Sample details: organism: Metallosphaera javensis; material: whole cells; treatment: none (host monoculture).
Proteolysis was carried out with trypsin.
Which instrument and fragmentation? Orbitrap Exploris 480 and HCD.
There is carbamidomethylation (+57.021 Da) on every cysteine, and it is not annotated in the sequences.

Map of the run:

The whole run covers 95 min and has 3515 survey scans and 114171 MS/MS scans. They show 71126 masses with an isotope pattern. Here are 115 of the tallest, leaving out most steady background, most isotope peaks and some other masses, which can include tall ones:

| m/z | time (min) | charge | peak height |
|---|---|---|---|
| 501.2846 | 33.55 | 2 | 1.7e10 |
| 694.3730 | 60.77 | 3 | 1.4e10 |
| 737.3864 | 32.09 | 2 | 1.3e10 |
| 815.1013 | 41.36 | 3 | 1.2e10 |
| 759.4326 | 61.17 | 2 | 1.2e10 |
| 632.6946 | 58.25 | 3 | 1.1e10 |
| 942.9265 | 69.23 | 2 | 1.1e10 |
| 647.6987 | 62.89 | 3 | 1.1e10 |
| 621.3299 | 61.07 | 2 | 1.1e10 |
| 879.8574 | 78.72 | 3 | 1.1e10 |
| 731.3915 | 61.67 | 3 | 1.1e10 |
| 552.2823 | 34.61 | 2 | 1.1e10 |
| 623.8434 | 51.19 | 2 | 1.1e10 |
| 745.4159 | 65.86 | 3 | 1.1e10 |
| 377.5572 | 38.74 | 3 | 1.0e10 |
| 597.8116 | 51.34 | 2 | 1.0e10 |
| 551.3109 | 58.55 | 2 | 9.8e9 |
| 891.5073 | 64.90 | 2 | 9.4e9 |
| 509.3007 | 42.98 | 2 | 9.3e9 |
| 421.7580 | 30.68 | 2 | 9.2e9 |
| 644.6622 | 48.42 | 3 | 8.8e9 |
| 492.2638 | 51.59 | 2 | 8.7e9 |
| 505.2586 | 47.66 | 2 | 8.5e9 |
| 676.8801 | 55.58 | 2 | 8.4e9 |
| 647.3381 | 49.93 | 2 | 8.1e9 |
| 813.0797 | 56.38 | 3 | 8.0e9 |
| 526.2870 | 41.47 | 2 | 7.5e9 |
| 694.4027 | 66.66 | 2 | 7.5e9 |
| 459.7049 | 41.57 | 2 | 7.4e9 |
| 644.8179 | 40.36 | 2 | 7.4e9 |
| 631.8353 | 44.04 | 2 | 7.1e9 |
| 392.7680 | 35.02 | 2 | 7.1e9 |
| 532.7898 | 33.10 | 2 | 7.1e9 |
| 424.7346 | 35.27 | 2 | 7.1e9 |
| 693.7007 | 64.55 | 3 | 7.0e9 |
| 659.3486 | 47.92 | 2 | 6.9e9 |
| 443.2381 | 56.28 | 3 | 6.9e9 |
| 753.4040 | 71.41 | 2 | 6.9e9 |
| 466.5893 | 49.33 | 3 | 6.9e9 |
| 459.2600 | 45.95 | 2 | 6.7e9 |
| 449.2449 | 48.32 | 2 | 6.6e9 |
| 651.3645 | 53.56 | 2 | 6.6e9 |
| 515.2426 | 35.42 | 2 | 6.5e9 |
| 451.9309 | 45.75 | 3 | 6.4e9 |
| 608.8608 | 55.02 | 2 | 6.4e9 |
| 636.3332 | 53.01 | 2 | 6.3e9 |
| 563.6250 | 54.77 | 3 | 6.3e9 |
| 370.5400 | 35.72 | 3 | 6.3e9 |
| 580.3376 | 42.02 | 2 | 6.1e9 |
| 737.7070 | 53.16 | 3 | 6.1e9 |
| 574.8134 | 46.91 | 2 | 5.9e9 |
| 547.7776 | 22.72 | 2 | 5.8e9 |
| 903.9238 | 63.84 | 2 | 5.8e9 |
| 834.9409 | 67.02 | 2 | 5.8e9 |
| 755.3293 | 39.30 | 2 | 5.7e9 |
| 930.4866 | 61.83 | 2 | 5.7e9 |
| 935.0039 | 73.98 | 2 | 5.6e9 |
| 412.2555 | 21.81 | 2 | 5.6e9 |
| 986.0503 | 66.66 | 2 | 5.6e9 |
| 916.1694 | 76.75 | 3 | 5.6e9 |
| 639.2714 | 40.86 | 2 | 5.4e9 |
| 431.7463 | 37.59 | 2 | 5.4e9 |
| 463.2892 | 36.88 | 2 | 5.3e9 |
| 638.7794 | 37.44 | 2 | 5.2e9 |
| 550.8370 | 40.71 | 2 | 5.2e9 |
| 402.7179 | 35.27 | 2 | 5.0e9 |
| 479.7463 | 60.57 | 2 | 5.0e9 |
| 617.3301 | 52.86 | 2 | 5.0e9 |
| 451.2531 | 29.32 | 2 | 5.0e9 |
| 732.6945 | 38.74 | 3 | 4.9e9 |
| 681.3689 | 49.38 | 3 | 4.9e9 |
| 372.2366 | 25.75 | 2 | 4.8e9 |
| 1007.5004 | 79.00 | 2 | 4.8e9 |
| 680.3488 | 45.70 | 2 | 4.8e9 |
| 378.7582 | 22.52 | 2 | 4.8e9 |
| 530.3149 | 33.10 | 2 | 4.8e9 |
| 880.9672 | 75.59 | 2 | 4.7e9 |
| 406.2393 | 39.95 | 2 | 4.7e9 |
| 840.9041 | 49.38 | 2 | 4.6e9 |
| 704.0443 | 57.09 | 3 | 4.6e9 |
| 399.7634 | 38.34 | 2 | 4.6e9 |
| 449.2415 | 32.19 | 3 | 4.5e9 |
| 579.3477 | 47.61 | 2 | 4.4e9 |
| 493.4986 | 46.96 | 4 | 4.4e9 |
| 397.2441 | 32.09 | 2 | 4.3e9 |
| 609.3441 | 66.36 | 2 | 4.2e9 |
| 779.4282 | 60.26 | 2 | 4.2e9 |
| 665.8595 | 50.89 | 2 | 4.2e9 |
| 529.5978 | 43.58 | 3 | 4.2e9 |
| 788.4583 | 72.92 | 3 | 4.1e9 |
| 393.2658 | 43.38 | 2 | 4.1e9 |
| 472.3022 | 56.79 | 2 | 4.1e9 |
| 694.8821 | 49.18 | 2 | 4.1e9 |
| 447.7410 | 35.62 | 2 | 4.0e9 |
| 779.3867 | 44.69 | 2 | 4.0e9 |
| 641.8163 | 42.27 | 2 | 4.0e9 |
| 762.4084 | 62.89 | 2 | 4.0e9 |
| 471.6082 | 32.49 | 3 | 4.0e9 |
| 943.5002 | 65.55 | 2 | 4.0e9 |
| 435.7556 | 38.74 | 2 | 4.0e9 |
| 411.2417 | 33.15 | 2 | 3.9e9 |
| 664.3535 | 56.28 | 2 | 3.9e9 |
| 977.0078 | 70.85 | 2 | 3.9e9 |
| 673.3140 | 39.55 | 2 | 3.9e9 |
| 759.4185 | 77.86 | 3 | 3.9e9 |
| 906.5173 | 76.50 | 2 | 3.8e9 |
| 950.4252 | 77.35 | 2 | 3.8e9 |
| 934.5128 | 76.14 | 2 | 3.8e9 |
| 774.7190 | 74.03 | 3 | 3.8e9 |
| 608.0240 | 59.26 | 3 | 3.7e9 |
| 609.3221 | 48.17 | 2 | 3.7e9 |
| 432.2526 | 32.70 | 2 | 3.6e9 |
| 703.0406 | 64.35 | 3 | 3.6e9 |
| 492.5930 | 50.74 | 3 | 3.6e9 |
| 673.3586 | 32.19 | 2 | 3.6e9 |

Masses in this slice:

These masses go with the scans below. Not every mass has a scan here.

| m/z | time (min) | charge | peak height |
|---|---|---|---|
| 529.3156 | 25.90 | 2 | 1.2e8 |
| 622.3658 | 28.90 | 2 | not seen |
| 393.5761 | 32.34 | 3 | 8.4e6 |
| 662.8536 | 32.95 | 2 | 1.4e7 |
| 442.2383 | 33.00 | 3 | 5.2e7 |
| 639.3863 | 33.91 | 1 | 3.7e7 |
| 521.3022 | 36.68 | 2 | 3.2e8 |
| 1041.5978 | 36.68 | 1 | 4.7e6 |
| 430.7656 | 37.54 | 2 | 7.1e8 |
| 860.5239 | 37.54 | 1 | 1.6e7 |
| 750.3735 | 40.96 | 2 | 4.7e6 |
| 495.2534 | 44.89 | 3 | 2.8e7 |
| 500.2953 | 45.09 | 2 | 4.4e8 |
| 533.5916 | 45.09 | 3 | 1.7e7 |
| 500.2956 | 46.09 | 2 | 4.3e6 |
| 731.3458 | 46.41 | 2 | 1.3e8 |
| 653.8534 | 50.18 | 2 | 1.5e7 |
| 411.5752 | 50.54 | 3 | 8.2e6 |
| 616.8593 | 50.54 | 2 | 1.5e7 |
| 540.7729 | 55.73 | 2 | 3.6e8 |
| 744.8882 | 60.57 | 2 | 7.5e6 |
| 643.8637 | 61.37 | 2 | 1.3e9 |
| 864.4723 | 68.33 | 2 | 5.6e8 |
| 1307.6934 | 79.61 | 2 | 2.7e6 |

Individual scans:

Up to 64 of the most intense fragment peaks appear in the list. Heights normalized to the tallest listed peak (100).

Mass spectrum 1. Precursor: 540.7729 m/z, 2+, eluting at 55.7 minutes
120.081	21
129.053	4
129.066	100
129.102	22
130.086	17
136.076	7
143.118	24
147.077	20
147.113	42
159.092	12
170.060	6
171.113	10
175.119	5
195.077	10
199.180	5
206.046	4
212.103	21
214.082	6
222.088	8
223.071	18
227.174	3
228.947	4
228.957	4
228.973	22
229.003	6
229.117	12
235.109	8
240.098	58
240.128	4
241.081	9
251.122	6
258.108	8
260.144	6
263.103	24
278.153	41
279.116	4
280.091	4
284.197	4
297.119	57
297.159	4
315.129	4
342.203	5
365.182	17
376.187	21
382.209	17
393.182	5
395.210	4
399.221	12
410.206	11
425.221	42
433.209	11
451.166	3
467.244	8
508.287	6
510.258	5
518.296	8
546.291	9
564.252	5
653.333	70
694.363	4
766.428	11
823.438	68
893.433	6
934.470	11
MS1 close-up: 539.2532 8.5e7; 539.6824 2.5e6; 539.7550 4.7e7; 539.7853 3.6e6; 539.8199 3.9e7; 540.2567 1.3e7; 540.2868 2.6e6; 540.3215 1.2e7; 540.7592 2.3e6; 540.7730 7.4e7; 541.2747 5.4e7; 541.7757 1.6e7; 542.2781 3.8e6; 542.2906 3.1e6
Ion assignments: no ion series assigned
Proposed peptide: no peptide assigned

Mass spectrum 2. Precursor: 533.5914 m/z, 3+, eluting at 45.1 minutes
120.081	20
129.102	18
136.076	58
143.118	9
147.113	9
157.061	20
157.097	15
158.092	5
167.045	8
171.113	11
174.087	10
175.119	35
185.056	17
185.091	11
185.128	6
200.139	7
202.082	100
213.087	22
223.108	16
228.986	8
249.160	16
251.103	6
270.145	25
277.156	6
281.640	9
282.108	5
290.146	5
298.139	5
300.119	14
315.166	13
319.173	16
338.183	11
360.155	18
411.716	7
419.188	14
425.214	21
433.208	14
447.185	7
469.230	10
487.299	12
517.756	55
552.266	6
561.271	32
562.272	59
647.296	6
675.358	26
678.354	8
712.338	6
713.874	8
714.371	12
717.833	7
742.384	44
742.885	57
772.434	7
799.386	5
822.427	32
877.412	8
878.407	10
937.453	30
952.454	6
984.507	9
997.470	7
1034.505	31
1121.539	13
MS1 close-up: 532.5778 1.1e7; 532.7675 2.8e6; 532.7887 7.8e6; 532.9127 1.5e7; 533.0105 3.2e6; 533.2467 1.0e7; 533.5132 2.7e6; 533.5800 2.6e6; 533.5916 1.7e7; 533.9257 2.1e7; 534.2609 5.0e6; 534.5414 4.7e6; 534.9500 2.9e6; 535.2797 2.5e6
Ion assignments: no ion series assigned
Proposed peptide: unassigned

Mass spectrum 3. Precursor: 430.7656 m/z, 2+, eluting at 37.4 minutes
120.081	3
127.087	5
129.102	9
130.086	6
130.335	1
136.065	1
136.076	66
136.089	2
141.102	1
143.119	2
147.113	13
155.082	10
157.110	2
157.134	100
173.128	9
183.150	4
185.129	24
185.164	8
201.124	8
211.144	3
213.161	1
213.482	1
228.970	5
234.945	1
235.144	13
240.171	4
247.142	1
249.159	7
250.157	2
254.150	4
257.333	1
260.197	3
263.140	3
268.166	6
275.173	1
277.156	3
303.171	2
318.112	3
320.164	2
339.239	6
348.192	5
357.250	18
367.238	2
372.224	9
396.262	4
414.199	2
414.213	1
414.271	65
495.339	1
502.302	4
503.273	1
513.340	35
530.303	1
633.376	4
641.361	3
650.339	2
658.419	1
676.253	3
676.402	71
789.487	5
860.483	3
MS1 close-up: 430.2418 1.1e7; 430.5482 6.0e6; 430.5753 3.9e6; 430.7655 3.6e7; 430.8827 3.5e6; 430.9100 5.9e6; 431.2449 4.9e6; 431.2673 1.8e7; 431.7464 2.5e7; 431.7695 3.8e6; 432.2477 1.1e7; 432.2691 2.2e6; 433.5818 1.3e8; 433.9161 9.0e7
Ion assignments: 147.113 = y1 | 260.197 = y2 | 357.250 = y3 | 414.271 = y4 | 513.340 = y5 | 676.402 = y6 | 789.487 = y7 | 185.129 = b2 | 348.192 = b3 | 129.102 = y1-H2O | 130.086 = y1-NH3 | 339.239 = y3-H2O | 396.262 = y4-H2O | 157.134 = a2 | 127.087 = int(GP-CO) | 155.082 = int(GP) | 183.150 = int(PL-CO) | 211.144 = int(PL) | 235.144 = int(YV-CO) | 249.159 = int(LY-CO) | 254.150 = int(VGP) | 263.140 = int(YV) | 268.166 = int(GPL) | 277.156 = int(LY) | 136.076 = Imm-Y
Proposed peptide: ALYVGPLK
Reliability: 99%

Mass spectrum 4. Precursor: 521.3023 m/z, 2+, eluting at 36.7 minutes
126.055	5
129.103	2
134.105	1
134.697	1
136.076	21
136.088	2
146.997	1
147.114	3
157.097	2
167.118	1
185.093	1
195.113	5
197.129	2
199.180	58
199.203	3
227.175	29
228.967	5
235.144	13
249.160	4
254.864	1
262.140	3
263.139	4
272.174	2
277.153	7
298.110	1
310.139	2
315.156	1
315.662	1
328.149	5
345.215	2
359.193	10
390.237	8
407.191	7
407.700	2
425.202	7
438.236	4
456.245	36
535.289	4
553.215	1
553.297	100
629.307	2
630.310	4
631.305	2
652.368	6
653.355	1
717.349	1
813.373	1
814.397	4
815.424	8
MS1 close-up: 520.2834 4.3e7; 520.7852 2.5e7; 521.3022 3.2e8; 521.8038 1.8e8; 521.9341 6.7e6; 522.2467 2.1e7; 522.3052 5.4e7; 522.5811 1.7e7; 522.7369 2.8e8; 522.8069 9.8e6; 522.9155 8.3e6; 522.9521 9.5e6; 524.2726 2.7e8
Ion assignments: 147.114 = y1 | 262.140 = y2 | 359.193 = y3 | 456.245 = y4 | 553.297 = y5 | 277.153 = y5^2 | 652.368 = y6 | 815.424 = y7 | 227.175 = b2 | 390.237 = b3 | 129.103 = y1-H2O | 438.236 = y4-H2O | 535.289 = y5-H2O | 199.180 = a2 | 167.118 = int(PP-CO) | 195.113 = int(PP) | 197.129 = int(VP) | 235.144 = int(YV-CO) | 263.139 = int(YV) | 310.139 = int(PPD) | 407.191 = int(PPPD) | 136.076 = Imm-Y
Proposed peptide: LIYVPPPDK
Reliability: 90%
Runners-up: IIYVPPPDK (confidence 10%)

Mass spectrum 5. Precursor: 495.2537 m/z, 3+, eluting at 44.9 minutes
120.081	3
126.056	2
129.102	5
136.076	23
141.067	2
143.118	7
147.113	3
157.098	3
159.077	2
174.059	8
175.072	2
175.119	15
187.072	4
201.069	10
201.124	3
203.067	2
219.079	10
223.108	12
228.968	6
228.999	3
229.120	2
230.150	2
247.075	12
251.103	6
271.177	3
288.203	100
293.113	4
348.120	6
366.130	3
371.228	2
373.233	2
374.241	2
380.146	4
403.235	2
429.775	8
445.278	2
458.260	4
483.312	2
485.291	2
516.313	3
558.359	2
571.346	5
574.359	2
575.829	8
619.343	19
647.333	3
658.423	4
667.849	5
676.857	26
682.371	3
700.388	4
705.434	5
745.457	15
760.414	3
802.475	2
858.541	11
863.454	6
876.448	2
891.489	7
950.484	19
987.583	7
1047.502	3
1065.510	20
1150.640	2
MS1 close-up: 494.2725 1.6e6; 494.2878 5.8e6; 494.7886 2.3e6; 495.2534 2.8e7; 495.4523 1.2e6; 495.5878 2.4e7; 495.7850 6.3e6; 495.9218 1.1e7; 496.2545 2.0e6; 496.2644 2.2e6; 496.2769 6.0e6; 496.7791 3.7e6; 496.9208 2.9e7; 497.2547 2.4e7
Ion assignments: 175.119 = y1 | 288.203 = y2 | 403.235 = y3 | 516.313 = y4 | 658.423 = y5 | 745.457 = y6 | 373.233 = y6^2 | 858.541 = y7 | 429.775 = y7^2 | 987.583 = y8 | 1150.640 = y9 | 575.829 = y9^2 | 619.343 = y10^2 | 676.857 = y11^2 | 247.075 = b2 | 271.177 = y2-NH3 | 485.291 = y8-H2O^2 | 667.849 = y11-H2O^2 | 219.079 = a2 | 175.072 = int(DS-CO) | 201.124 = int(LS) | 203.067 = int(DS) | 223.108 = int(SY-CO) | 229.120 = int(LD) | 230.150 = int(SK[+14.0157]) | 251.103 = int(SY) | 293.113 = int(YE) | 348.120 = int(DSY-H2O) | 366.130 = int(DSY) | 371.228 = int(K[+14.0157]LD) | 380.146 = int(SYE) | 458.260 = int(SK[+14.0157]LD) | 136.076 = Imm-Y
Proposed peptide: MDSYELSK[+14.0157]LDIR
Reliability: 90%

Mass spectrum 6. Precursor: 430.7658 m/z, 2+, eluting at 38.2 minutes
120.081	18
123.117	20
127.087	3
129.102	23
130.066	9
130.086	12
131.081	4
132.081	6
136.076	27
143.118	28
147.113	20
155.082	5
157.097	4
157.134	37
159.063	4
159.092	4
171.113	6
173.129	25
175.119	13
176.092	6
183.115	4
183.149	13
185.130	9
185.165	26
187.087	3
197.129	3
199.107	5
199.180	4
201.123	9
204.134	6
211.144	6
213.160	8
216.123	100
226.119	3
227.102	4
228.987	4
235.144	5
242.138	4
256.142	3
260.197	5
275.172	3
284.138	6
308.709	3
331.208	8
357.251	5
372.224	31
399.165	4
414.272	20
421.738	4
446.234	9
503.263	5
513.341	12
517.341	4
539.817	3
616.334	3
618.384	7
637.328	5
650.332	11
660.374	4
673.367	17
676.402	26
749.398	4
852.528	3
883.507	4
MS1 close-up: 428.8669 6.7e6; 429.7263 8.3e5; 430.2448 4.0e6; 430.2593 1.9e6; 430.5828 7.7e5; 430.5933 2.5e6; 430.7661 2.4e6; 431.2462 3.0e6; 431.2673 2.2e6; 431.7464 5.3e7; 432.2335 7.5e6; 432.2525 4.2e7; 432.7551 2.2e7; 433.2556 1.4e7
The same precursor as scan 3. Shared peaks include scan 3's b2, y1, y2, y3, y4, y5 and y6.
Ion assignments: 147.113 = y1 | 260.197 = y2 | 357.251 = y3 | 414.272 = y4 | 513.341 = y5 | 676.402 = y6 | 185.130 = b2 | 129.102 = y1-H2O | 130.086 = y1-NH3 | 157.134 = a2 | 136.076 = Imm-Y
Proposed peptide: ALYVGPLK
Reliability: 99%
Likely also present: IVFMPAGK, charge 2, m/z 431.75; its peaks: 204.134 = y2 | 213.160 = b2 | 275.172 = y3 | 372.224 = y4 | 503.263 = y5 | 650.332 = y6 | 749.398 = y7

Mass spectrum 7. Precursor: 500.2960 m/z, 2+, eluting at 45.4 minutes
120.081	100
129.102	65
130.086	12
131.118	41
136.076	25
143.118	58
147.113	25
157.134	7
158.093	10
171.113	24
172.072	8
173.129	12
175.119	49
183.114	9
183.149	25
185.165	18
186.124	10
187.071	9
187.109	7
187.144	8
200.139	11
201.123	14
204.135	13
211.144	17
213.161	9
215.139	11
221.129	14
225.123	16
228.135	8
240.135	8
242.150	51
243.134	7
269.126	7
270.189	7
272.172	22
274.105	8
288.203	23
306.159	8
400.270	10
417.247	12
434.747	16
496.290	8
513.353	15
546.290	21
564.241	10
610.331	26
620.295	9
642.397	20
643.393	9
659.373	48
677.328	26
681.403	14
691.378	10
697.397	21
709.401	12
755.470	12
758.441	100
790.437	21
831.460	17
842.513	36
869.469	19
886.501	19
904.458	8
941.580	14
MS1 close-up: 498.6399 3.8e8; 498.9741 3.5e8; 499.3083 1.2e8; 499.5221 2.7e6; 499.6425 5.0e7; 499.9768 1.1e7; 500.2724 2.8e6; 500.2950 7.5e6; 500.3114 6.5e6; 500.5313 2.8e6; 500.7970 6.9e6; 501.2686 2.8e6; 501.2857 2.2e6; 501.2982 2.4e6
Ion assignments: 175.119 = y1 | 288.203 = y2 | 417.247 = y3 | 546.290 = y4 | 659.373 = y5 | 758.441 = y6 | 886.501 = y7 | 242.150 = b2 | 158.093 = y1-NH3 | 869.469 = y7-NH3 | 434.747 = y7-H2O^2 | 225.123 = b2-NH3
Proposed peptide: IQVLEELR
Reliability: 99%

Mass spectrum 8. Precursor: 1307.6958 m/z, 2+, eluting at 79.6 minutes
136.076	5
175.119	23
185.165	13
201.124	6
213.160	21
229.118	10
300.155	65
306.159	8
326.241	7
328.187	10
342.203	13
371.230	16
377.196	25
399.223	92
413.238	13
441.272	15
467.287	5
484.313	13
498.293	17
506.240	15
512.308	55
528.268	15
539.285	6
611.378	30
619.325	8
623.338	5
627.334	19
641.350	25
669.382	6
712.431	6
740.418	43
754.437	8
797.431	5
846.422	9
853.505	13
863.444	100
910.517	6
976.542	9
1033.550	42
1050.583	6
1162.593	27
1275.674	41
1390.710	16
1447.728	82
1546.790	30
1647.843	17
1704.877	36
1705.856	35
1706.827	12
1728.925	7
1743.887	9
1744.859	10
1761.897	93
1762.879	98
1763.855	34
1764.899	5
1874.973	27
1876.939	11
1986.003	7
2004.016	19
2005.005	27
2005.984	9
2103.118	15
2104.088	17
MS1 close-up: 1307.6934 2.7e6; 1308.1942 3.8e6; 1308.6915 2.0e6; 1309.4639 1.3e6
Ion assignments: 175.119 = y1 | 306.159 = y2 | 377.196 = y3 | 506.240 = y4 | 619.325 = y5 | 863.444 = y7 | 976.542 = y8 | 1033.550 = y9 | 1162.593 = y10 | 1275.674 = y11 | 1390.710 = y12 | 1447.728 = y13 | 1546.790 = y14 | 1647.843 = y15 | 1704.877 = y16 | 1761.897 = y17 | 2004.016 = y19 | 300.155 = b3 | 399.223 = b4 | 512.308 = b5 | 611.378 = b6 | 754.437 = b7 | 853.505 = b8 | 910.517 = b9 | 846.422 = y7-NH3 | 1743.887 = y17-H2O | 1744.859 = y17-NH3 | 1986.003 = y19-H2O | 1050.583 = b11-H2O | 371.230 = a4 | 484.313 = a5 | 185.165 = int(IV-CO) | 201.124 = int(TV) | 213.160 = int(IV) | 229.118 = int(DI) | 328.187 = int(DIV) | 342.203 = int(VE[+14.0157]V) | 413.238 = int(IEGL) | 441.272 = int(DIVI) | 2005.005 = y19+i
Proposed peptide: ADIVIVE[+14.0157]VGGTVGDIEGLPFLEAMR
Reliability: 45%

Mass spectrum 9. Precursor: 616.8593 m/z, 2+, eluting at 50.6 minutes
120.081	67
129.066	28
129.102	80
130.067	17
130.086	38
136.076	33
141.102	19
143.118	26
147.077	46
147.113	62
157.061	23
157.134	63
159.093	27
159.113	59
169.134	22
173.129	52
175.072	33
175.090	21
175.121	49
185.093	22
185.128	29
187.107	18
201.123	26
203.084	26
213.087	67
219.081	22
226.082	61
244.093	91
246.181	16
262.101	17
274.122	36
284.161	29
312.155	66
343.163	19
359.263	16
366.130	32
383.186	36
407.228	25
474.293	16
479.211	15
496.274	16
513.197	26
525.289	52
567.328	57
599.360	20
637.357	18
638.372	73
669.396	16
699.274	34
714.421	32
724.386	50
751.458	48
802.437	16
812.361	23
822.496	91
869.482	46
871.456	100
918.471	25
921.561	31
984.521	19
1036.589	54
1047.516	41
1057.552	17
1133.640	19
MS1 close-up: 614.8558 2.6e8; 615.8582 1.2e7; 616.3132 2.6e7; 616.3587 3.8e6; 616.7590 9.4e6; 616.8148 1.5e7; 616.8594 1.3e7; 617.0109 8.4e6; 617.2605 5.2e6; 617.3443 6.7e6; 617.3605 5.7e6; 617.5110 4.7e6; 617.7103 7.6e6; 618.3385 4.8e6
Ion assignments: 175.121 = y1 | 525.289 = y4 | 638.372 = y5 | 751.458 = y6 | 822.496 = y7 | 921.561 = y8 | 1036.589 = y9 | 1133.640 = y10 | 567.328 = y10^2 | 312.155 = b3 | 169.134 = a2 | 284.161 = a3 | 496.274 = int(PDVAI)
Proposed peptide: VPDVAIIHVNR
Reliability: 99%

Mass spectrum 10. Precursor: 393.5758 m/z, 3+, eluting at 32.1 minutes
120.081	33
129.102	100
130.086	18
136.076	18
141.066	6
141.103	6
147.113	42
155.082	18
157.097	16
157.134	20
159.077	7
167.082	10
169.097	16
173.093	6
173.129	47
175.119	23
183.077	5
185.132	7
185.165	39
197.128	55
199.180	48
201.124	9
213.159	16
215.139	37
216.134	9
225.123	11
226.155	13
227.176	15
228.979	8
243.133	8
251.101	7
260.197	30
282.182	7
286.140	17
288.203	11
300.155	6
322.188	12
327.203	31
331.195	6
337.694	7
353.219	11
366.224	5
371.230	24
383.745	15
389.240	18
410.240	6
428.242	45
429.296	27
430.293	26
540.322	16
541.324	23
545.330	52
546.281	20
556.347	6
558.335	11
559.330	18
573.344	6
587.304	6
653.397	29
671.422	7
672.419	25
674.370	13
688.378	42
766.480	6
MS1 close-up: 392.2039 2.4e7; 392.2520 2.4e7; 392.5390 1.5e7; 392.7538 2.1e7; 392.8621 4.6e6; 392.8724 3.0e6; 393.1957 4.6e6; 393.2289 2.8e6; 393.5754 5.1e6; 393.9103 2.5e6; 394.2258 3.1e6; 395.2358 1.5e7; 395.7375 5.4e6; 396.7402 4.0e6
Ion assignments: 147.113 = y1 | 331.195 = y3 | 428.242 = y4 | 556.347 = y5 | 653.397 = y6 | 327.203 = y6^2 | 766.480 = y7 | 383.745 = y7^2 | 129.102 = y1-H2O | 130.086 = y1-NH3 | 216.134 = y2-H2O | 157.097 = y3-H2O^2 | 410.240 = y4-H2O | 183.077 = b2-H2O | 173.093 = a2
Proposed peptide: EAIVLPKPPSK
Reliability: 98%

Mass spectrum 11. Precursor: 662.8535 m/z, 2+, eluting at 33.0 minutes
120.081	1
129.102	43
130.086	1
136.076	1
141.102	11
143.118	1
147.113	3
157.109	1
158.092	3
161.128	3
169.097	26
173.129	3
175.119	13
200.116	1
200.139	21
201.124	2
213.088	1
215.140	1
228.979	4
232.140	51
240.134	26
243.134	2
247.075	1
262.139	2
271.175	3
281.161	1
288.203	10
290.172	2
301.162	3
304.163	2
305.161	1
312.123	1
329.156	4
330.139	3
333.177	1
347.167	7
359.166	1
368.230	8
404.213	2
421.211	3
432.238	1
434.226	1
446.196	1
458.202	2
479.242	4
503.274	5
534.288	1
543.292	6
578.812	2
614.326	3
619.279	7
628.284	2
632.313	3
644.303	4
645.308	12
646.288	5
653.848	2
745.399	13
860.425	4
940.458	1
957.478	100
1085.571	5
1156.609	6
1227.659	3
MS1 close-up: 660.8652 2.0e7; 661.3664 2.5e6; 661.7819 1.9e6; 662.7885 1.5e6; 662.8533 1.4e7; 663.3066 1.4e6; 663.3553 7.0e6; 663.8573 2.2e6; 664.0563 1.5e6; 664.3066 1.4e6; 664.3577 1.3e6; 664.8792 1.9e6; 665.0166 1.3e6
Ion assignments: 175.119 = y1 | 432.238 = y3 | 503.274 = y4 | 632.313 = y5 | 745.399 = y6 | 860.425 = y7 | 957.478 = y8 | 479.242 = y8^2 | 1085.571 = y9 | 543.292 = y9^2 | 1156.609 = y10 | 578.812 = y10^2 | 1227.659 = y11 | 614.326 = y11^2 | 169.097 = b2 | 240.134 = b3 | 368.230 = b4 | 157.109 = y1-H2O | 158.092 = y1-NH3 | 940.458 = y8-NH3 | 534.288 = y9-H2O^2 | 141.102 = a2 | 653.848 = precursor-H2O^2 | 200.139 = int(AK) | 213.088 = int(PD) | 215.140 = int(IE-CO) | 243.134 = int(IE) | 271.175 = int(AAK) | 458.202 = int(EAWA)
Proposed peptide: PAAKPDIEAWAR
Reliability: 99%

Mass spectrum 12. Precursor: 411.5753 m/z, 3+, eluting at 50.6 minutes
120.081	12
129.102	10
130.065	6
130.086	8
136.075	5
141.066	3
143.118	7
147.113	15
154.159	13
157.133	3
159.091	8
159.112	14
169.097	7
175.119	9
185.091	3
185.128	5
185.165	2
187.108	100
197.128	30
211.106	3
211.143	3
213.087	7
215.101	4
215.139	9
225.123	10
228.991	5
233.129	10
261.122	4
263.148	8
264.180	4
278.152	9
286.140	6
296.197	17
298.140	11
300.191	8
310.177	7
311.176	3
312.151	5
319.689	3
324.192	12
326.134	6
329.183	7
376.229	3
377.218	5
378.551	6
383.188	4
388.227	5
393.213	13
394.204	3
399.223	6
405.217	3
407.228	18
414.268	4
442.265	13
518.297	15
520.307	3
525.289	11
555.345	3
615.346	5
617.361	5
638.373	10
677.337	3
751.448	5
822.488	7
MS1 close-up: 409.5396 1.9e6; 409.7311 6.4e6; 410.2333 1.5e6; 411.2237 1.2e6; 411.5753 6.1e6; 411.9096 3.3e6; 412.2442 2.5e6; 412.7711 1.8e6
Same neutral mass as scan 9, at another charge and at about the same time. Shared peaks include scan 9's b3, y1, y4, y5, y6 and y7.
Ion assignments: 175.119 = y1 | 388.227 = y3 | 525.289 = y4 | 263.148 = y4^2 | 638.373 = y5 | 319.689 = y5^2 | 751.448 = y6 | 376.229 = y6^2 | 822.488 = y7 | 378.551 = y10^3 | 197.128 = b2 | 312.151 = b3 | 311.176 = y5-NH3^2 | 393.213 = b4-H2O
Proposed peptide: VPDVAIIHVNR
Reliability: 99%

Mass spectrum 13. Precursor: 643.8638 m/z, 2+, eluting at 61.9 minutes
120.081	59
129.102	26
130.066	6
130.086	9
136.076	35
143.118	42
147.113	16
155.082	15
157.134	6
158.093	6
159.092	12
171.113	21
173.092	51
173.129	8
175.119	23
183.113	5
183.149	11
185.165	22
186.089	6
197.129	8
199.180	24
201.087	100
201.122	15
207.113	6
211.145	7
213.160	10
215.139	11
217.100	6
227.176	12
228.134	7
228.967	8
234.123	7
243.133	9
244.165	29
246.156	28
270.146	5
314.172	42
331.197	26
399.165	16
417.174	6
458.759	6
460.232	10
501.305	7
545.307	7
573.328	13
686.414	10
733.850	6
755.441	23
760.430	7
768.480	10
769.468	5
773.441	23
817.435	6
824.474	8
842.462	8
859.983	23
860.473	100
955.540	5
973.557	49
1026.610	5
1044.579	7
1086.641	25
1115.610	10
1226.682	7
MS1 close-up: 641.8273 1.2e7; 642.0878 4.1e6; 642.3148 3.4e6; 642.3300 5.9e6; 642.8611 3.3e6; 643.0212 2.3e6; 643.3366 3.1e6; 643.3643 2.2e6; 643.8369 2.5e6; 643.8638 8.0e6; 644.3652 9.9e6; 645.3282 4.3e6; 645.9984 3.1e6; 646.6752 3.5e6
Ion assignments: 147.113 = y1 | 244.165 = y2 | 331.197 = y3 | 573.328 = y5 | 686.414 = y6 | 773.441 = y7 | 860.473 = y8 | 973.557 = y9 | 1086.641 = y10 | 201.087 = b2 | 314.172 = b3 | 129.102 = y1-H2O | 130.086 = y1-NH3 | 842.462 = y8-H2O | 955.540 = y9-H2O | 173.092 = a2 | 173.129 = int(LS-CO) | 183.113 = int(LS-H2O) | 199.180 = int(LL-CO) | 201.122 = int(LS) | 215.139 = int(EL-CO) | 227.176 = int(LL) | 243.133 = int(EL)
Proposed peptide: AELLSSLLESPK
Reliability: 99%

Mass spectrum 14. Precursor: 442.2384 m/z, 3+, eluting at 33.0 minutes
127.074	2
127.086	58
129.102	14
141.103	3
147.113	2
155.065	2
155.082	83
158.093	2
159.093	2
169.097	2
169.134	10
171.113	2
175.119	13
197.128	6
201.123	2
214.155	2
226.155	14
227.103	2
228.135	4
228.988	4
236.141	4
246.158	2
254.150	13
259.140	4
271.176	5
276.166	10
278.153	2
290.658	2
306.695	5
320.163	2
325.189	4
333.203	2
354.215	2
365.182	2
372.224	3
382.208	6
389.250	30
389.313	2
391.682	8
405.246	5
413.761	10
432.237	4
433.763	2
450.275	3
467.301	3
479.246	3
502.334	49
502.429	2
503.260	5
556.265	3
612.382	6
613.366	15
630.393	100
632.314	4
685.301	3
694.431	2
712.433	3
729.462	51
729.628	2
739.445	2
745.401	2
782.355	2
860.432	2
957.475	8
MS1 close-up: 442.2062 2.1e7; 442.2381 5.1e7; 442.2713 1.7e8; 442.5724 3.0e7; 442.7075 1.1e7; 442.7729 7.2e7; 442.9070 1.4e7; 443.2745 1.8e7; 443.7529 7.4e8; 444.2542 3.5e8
The same neutral mass as scan 11, at another charge and at about the same time. Shared peaks include scan 11's b2, y1, y3, y5, y6, y7, y8 and y8^2.
Ion assignments: 175.119 = y1 | 246.158 = y2 | 432.237 = y3 | 632.314 = y5 | 745.401 = y6 | 860.432 = y7 | 957.475 = y8 | 479.246 = y8^2 | 169.097 = b2 | 290.658 = b6^2 | 158.093 = y1-NH3 | 141.103 = a2 | 159.093 = Imm-W
Proposed peptide: PAAKPDIEAWAR
Reliability: 90%

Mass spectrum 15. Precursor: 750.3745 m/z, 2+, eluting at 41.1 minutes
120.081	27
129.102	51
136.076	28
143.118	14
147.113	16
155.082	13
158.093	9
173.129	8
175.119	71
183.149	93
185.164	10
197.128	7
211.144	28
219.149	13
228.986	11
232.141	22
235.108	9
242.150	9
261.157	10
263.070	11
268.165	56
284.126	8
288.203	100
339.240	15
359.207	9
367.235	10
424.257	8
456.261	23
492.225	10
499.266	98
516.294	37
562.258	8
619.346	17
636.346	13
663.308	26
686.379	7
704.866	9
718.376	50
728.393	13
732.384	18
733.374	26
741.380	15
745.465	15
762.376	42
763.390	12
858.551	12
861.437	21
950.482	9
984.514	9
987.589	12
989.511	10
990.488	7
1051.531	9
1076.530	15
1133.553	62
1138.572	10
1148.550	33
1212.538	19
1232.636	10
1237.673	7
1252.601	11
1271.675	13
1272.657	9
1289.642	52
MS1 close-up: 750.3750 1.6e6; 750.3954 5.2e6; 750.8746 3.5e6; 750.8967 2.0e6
Relative to scan 5, this peptide measures about 16.00 Da heavier. The peaks in common include that scan's y1, y2, y6, y7, y8 and y10^2. Shifted by that mass: that scan's b2 to 263.070.
Ion assignments: 175.119 = y1 | 288.203 = y2 | 745.465 = y6 | 858.551 = y7 | 987.589 = y8 | 1237.673 = y10 | 619.346 = y10^2 | 263.070 = b2 | 1212.538 = b10 | 663.308 = b11^2 | 158.093 = y1-NH3 | 1148.550 = b10-CH4SO | 718.376 = precursor-CH4SO^2 | 741.380 = precursor-H2O^2 | 136.076 = Imm-Y
Proposed peptide: M[+15.9949]DSYELSK[+14.0157]LDIR
Reliability: 55%
Runners-up: M[+15.9949]DSYELSKLD[+14.0157]IR (confidence 35%)

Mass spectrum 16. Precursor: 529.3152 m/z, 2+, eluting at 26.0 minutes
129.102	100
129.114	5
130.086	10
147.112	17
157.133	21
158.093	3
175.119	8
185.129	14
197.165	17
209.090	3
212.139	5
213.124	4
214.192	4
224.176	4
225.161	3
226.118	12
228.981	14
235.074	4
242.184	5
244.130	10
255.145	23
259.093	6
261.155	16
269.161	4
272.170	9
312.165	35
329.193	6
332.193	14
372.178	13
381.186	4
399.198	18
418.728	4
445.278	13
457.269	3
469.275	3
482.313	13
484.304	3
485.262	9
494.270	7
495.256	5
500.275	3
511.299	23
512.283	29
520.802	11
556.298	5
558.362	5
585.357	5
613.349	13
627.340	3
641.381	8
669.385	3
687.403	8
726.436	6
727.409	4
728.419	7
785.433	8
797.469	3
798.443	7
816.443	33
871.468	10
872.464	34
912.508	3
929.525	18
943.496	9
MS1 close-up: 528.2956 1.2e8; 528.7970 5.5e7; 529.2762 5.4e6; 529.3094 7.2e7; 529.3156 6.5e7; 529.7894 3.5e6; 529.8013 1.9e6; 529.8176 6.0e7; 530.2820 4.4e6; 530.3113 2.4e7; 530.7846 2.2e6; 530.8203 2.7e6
Ion assignments: 147.112 = y1 | 261.155 = y2 | 332.193 = y3 | 445.278 = y4 | 558.362 = y5 | 687.403 = y6 | 816.443 = y7 | 929.525 = y8 | 242.184 = b2 | 500.275 = b4 | 613.349 = b5 | 726.436 = b6 | 797.469 = b7 | 129.102 = y1-H2O | 130.086 = y1-NH3 | 244.130 = y2-NH3 | 669.385 = y6-H2O | 798.443 = y7-H2O | 912.508 = y8-NH3 | 224.176 = b2-H2O | 225.161 = b2-NH3 | 214.192 = a2 | 585.357 = a5 | 520.802 = precursor-NH3^2 | 372.178 = int(IEE) | 485.262 = int(IEEI)
Proposed peptide: KIEEILANK
Reliability: 70%

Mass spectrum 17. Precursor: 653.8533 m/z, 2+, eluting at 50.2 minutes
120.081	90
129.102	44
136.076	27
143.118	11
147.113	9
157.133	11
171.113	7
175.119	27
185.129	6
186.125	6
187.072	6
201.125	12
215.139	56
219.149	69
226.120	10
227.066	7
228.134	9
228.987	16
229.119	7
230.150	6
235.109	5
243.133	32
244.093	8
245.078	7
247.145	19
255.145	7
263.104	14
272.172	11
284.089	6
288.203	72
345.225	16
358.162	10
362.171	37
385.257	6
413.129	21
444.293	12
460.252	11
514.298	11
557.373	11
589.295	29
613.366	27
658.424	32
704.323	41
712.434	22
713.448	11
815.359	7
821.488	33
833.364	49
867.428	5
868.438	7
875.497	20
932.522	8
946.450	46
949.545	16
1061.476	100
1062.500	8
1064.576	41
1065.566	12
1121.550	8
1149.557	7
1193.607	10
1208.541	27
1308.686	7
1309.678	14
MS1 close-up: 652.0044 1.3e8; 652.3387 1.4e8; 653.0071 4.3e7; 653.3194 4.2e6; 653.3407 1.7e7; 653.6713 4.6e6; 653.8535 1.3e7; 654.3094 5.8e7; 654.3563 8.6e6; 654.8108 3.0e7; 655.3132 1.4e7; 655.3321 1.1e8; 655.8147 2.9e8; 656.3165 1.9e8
Ion assignments: 175.119 = y1 | 288.203 = y2 | 345.225 = y3 | 444.293 = y4 | 557.373 = y5 | 658.424 = y6 | 821.488 = y7 | 949.545 = y8 | 1064.576 = y9 | 1193.607 = y10 | 243.133 = b2 | 358.162 = b3 | 932.522 = y8-NH3 | 215.139 = a2 | 136.076 = Imm-Y
Proposed peptide: LEDQYTLVGIR
Reliability: 99%
Likely also present: VFDLEDEGDIR, charge 2, m/z 654.31; its peaks: 247.145 = b2 | 362.171 = b3 | 460.252 = y4 | 589.295 = y5 | 704.323 = y6 | 833.364 = y7 | 946.450 = y8 | 1061.476 = y9 | 1208.541 = y10

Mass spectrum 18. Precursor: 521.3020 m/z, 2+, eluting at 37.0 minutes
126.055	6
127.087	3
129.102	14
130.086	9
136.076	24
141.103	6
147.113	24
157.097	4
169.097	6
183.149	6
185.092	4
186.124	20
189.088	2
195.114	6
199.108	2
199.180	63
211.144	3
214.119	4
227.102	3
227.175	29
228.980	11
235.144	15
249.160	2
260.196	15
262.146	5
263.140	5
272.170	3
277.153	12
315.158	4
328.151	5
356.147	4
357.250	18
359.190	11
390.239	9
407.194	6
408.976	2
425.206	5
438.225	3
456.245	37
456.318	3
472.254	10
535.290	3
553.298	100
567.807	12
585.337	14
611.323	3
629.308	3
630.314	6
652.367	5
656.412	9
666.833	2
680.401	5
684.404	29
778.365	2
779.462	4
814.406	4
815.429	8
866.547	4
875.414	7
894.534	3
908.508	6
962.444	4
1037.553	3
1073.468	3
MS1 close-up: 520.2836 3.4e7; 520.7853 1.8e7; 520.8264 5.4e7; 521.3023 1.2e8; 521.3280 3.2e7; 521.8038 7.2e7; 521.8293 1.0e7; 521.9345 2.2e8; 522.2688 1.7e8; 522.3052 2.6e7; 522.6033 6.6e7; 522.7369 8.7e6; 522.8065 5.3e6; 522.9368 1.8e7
Same precursor as scan 4 and at about the same time. The peaks in common include that scan's b3, y1, y3, y4, y5, y5^2, y6 and y7.
Ion assignments: 147.113 = y1 | 359.190 = y3 | 456.245 = y4 | 553.298 = y5 | 277.153 = y5^2 | 652.367 = y6 | 815.429 = y7 | 227.175 = b2 | 390.239 = b3 | 129.102 = y1-H2O | 130.086 = y1-NH3 | 535.290 = y5-H2O | 199.180 = a2 | 195.114 = int(PP) | 235.144 = int(YV-CO) | 263.140 = int(YV) | 407.194 = int(PPPD) | 136.076 = Imm-Y
Proposed peptide: LIYVPPPDK
Reliability: 90%
Runners-up: IIYVPPPDK (confidence 10%)

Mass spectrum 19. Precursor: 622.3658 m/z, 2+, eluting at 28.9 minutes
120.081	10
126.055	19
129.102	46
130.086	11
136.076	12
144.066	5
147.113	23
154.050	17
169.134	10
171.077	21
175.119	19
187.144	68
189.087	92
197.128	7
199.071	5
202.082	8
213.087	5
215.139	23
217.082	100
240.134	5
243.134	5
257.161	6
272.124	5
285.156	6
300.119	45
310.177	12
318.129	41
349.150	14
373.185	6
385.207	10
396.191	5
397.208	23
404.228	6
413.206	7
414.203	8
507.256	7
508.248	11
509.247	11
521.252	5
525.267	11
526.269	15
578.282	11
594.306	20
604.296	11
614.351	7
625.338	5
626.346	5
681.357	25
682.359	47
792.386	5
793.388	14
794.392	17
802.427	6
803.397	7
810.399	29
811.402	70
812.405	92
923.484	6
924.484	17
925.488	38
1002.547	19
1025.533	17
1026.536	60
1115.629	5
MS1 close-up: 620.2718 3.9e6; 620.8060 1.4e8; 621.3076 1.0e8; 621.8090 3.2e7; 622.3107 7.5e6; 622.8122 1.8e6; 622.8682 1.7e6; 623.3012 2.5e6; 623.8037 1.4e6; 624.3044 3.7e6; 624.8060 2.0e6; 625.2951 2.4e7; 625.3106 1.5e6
Ion assignments: 147.113 = y1 | 614.351 = y5 | 802.427 = y7 | 1002.547 = y9 | 1115.629 = y10 | 129.102 = y1-H2O | 130.086 = y1-NH3
Proposed peptide: KISITSPEQIK
Reliability: 80%

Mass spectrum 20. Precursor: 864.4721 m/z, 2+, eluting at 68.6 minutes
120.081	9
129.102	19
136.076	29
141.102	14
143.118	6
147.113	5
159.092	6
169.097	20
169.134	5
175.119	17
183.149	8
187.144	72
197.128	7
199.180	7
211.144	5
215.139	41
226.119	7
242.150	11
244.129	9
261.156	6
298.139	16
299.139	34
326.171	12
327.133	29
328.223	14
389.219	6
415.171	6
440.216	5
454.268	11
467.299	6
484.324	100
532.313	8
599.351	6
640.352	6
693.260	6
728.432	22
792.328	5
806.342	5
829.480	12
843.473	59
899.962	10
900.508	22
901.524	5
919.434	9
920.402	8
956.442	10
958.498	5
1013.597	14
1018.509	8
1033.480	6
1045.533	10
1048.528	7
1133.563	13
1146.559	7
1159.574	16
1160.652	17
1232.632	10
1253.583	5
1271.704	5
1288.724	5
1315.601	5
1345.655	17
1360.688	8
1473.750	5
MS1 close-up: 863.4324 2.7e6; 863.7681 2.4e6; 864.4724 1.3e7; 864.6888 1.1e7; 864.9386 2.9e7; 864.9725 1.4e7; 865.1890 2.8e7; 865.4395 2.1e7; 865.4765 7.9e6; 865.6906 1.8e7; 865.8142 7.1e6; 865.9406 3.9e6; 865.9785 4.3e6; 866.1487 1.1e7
Ion assignments: 147.113 = y1 | 261.156 = y2 | 532.313 = y5 | 728.432 = y7 | 829.480 = y8 | 900.508 = y9 | 1013.597 = y10 | 1160.652 = y11 | 1288.724 = y12 | 327.133 = b2 | 440.216 = b3 | 129.102 = y1-H2O | 244.129 = y2-NH3 | 1271.704 = y12-NH3 | 299.139 = a2 | 389.219 = int(IQF) | 120.081 = Imm-F | 136.076 = Imm-Y
Proposed peptide: YYIQFIATPVSALNK
Reliability: 99%

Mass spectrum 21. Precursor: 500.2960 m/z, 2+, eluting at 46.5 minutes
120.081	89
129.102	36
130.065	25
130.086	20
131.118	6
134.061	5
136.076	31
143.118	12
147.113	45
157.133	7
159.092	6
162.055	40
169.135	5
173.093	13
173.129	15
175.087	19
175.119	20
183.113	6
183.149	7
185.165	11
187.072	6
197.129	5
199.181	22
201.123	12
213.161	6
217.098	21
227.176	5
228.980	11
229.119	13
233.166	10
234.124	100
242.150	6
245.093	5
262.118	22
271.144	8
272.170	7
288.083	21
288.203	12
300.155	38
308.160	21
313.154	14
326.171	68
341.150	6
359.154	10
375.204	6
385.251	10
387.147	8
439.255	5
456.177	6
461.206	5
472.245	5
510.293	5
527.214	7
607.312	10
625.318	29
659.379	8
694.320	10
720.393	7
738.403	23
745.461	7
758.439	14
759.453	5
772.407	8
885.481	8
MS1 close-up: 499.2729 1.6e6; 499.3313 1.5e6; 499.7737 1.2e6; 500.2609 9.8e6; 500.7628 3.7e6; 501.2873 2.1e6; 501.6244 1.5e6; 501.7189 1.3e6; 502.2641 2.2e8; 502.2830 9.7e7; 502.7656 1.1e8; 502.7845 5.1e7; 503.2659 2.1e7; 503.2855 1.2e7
Same precursor as scan 7. The peaks in common include that scan's b2, y1, y2, y5 and y6.
Ion assignments: 175.119 = y1 | 288.203 = y2 | 659.379 = y5 | 758.439 = y6 | 242.150 = b2
Proposed peptide: IQVLEELR
Reliability: 90%

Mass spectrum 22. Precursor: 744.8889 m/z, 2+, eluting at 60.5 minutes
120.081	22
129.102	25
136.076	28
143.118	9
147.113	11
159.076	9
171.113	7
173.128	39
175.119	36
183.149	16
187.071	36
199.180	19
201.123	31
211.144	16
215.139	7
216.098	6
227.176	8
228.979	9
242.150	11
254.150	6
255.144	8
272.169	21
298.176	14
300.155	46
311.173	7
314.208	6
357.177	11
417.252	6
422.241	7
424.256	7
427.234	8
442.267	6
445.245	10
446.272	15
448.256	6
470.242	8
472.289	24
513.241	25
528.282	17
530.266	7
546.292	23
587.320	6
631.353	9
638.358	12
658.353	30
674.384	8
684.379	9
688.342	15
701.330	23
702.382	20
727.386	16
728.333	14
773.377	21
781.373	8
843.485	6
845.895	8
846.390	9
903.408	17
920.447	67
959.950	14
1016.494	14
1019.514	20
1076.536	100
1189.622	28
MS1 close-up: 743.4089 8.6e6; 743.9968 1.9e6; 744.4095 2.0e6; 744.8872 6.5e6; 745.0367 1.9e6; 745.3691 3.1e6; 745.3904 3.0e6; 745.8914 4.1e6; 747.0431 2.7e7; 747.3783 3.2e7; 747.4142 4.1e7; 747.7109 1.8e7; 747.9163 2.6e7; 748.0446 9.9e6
Ion assignments: 175.119 = y1 | 272.169 = y2 | 472.289 = y4 | 587.320 = y5 | 1019.514 = y9 | 1076.536 = y10 | 1189.622 = y11 | 187.071 = b2 | 300.155 = b3 | 255.144 = y2-NH3 | 159.076 = a2 | 298.176 = int(TVP) | 120.081 = Imm-F
Proposed peptide: GEIIGIFDGDTVPR
Reliability: 98%

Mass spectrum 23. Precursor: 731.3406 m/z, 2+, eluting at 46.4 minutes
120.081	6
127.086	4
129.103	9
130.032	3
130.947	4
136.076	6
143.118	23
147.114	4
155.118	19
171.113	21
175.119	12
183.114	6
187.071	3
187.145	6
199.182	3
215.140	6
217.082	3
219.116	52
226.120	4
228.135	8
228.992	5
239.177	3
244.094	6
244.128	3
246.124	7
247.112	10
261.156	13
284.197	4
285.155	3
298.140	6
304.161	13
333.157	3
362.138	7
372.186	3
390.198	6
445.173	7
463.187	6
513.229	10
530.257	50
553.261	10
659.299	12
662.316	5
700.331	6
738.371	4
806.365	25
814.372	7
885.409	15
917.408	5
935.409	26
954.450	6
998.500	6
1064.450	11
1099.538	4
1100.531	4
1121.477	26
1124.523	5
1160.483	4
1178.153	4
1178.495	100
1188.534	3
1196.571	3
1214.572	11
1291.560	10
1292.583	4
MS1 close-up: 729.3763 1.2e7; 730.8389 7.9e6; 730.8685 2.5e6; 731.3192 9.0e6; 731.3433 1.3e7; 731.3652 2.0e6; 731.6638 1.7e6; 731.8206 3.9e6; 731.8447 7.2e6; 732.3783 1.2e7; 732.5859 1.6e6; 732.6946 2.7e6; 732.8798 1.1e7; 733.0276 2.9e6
Ion assignments: 175.119 = y1 | 304.161 = y2 | 530.257 = y4 | 659.299 = y5 | 806.365 = y6 | 935.409 = y7 | 1064.450 = y8 | 1121.477 = y9 | 1178.495 = y10 | 171.113 = b2 | 284.197 = b3 | 513.229 = y4-NH3 | 917.408 = y7-H2O | 1160.483 = y10-H2O | 143.118 = a2 | 187.071 = int(GE) | 228.135 = int(IGG) | 244.094 = int(GGE) | 120.081 = Imm-F
Proposed peptide: GLIGGEEFEPEER
Reliability: 90%

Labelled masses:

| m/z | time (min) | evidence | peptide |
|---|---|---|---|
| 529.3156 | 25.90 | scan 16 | KIEEILANK (uncertain) |
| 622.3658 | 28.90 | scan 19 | KISITSPEQIK (uncertain) |
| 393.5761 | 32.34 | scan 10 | EAIVLPKPPSK |
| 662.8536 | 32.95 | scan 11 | PAAKPDIEAWAR |
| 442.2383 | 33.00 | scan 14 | PAAKPDIEAWAR |
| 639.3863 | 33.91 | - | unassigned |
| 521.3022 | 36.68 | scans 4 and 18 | LIYVPPPDK |
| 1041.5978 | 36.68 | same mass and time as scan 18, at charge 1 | LIYVPPPDK |
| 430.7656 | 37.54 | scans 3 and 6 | ALYVGPLK |
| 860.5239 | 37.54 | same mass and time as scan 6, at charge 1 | ALYVGPLK |
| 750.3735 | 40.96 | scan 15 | M[+15.9949]DSYELSK[+14.0157]LDIR (site uncertain) |
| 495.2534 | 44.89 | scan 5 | MDSYELSK[+14.0157]LDIR |
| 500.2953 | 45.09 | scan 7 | IQVLEELR |
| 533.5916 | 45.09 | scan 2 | unassigned |
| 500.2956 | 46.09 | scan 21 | IQVLEELR |
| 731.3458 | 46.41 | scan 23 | GLIGGEEFEPEER |
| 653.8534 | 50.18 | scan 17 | LEDQYTLVGIR |
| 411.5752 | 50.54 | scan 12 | VPDVAIIHVNR |
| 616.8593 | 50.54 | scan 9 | VPDVAIIHVNR |
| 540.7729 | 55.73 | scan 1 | unassigned |
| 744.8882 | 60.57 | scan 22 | GEIIGIFDGDTVPR |
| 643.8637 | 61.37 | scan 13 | AELLSSLLESPK |
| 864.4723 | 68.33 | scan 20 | YYIQFIATPVSALNK |
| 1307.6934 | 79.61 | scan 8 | ADIVIVE[+14.0157]VGGTVGDIEGLPFLEAMR (only a guess) |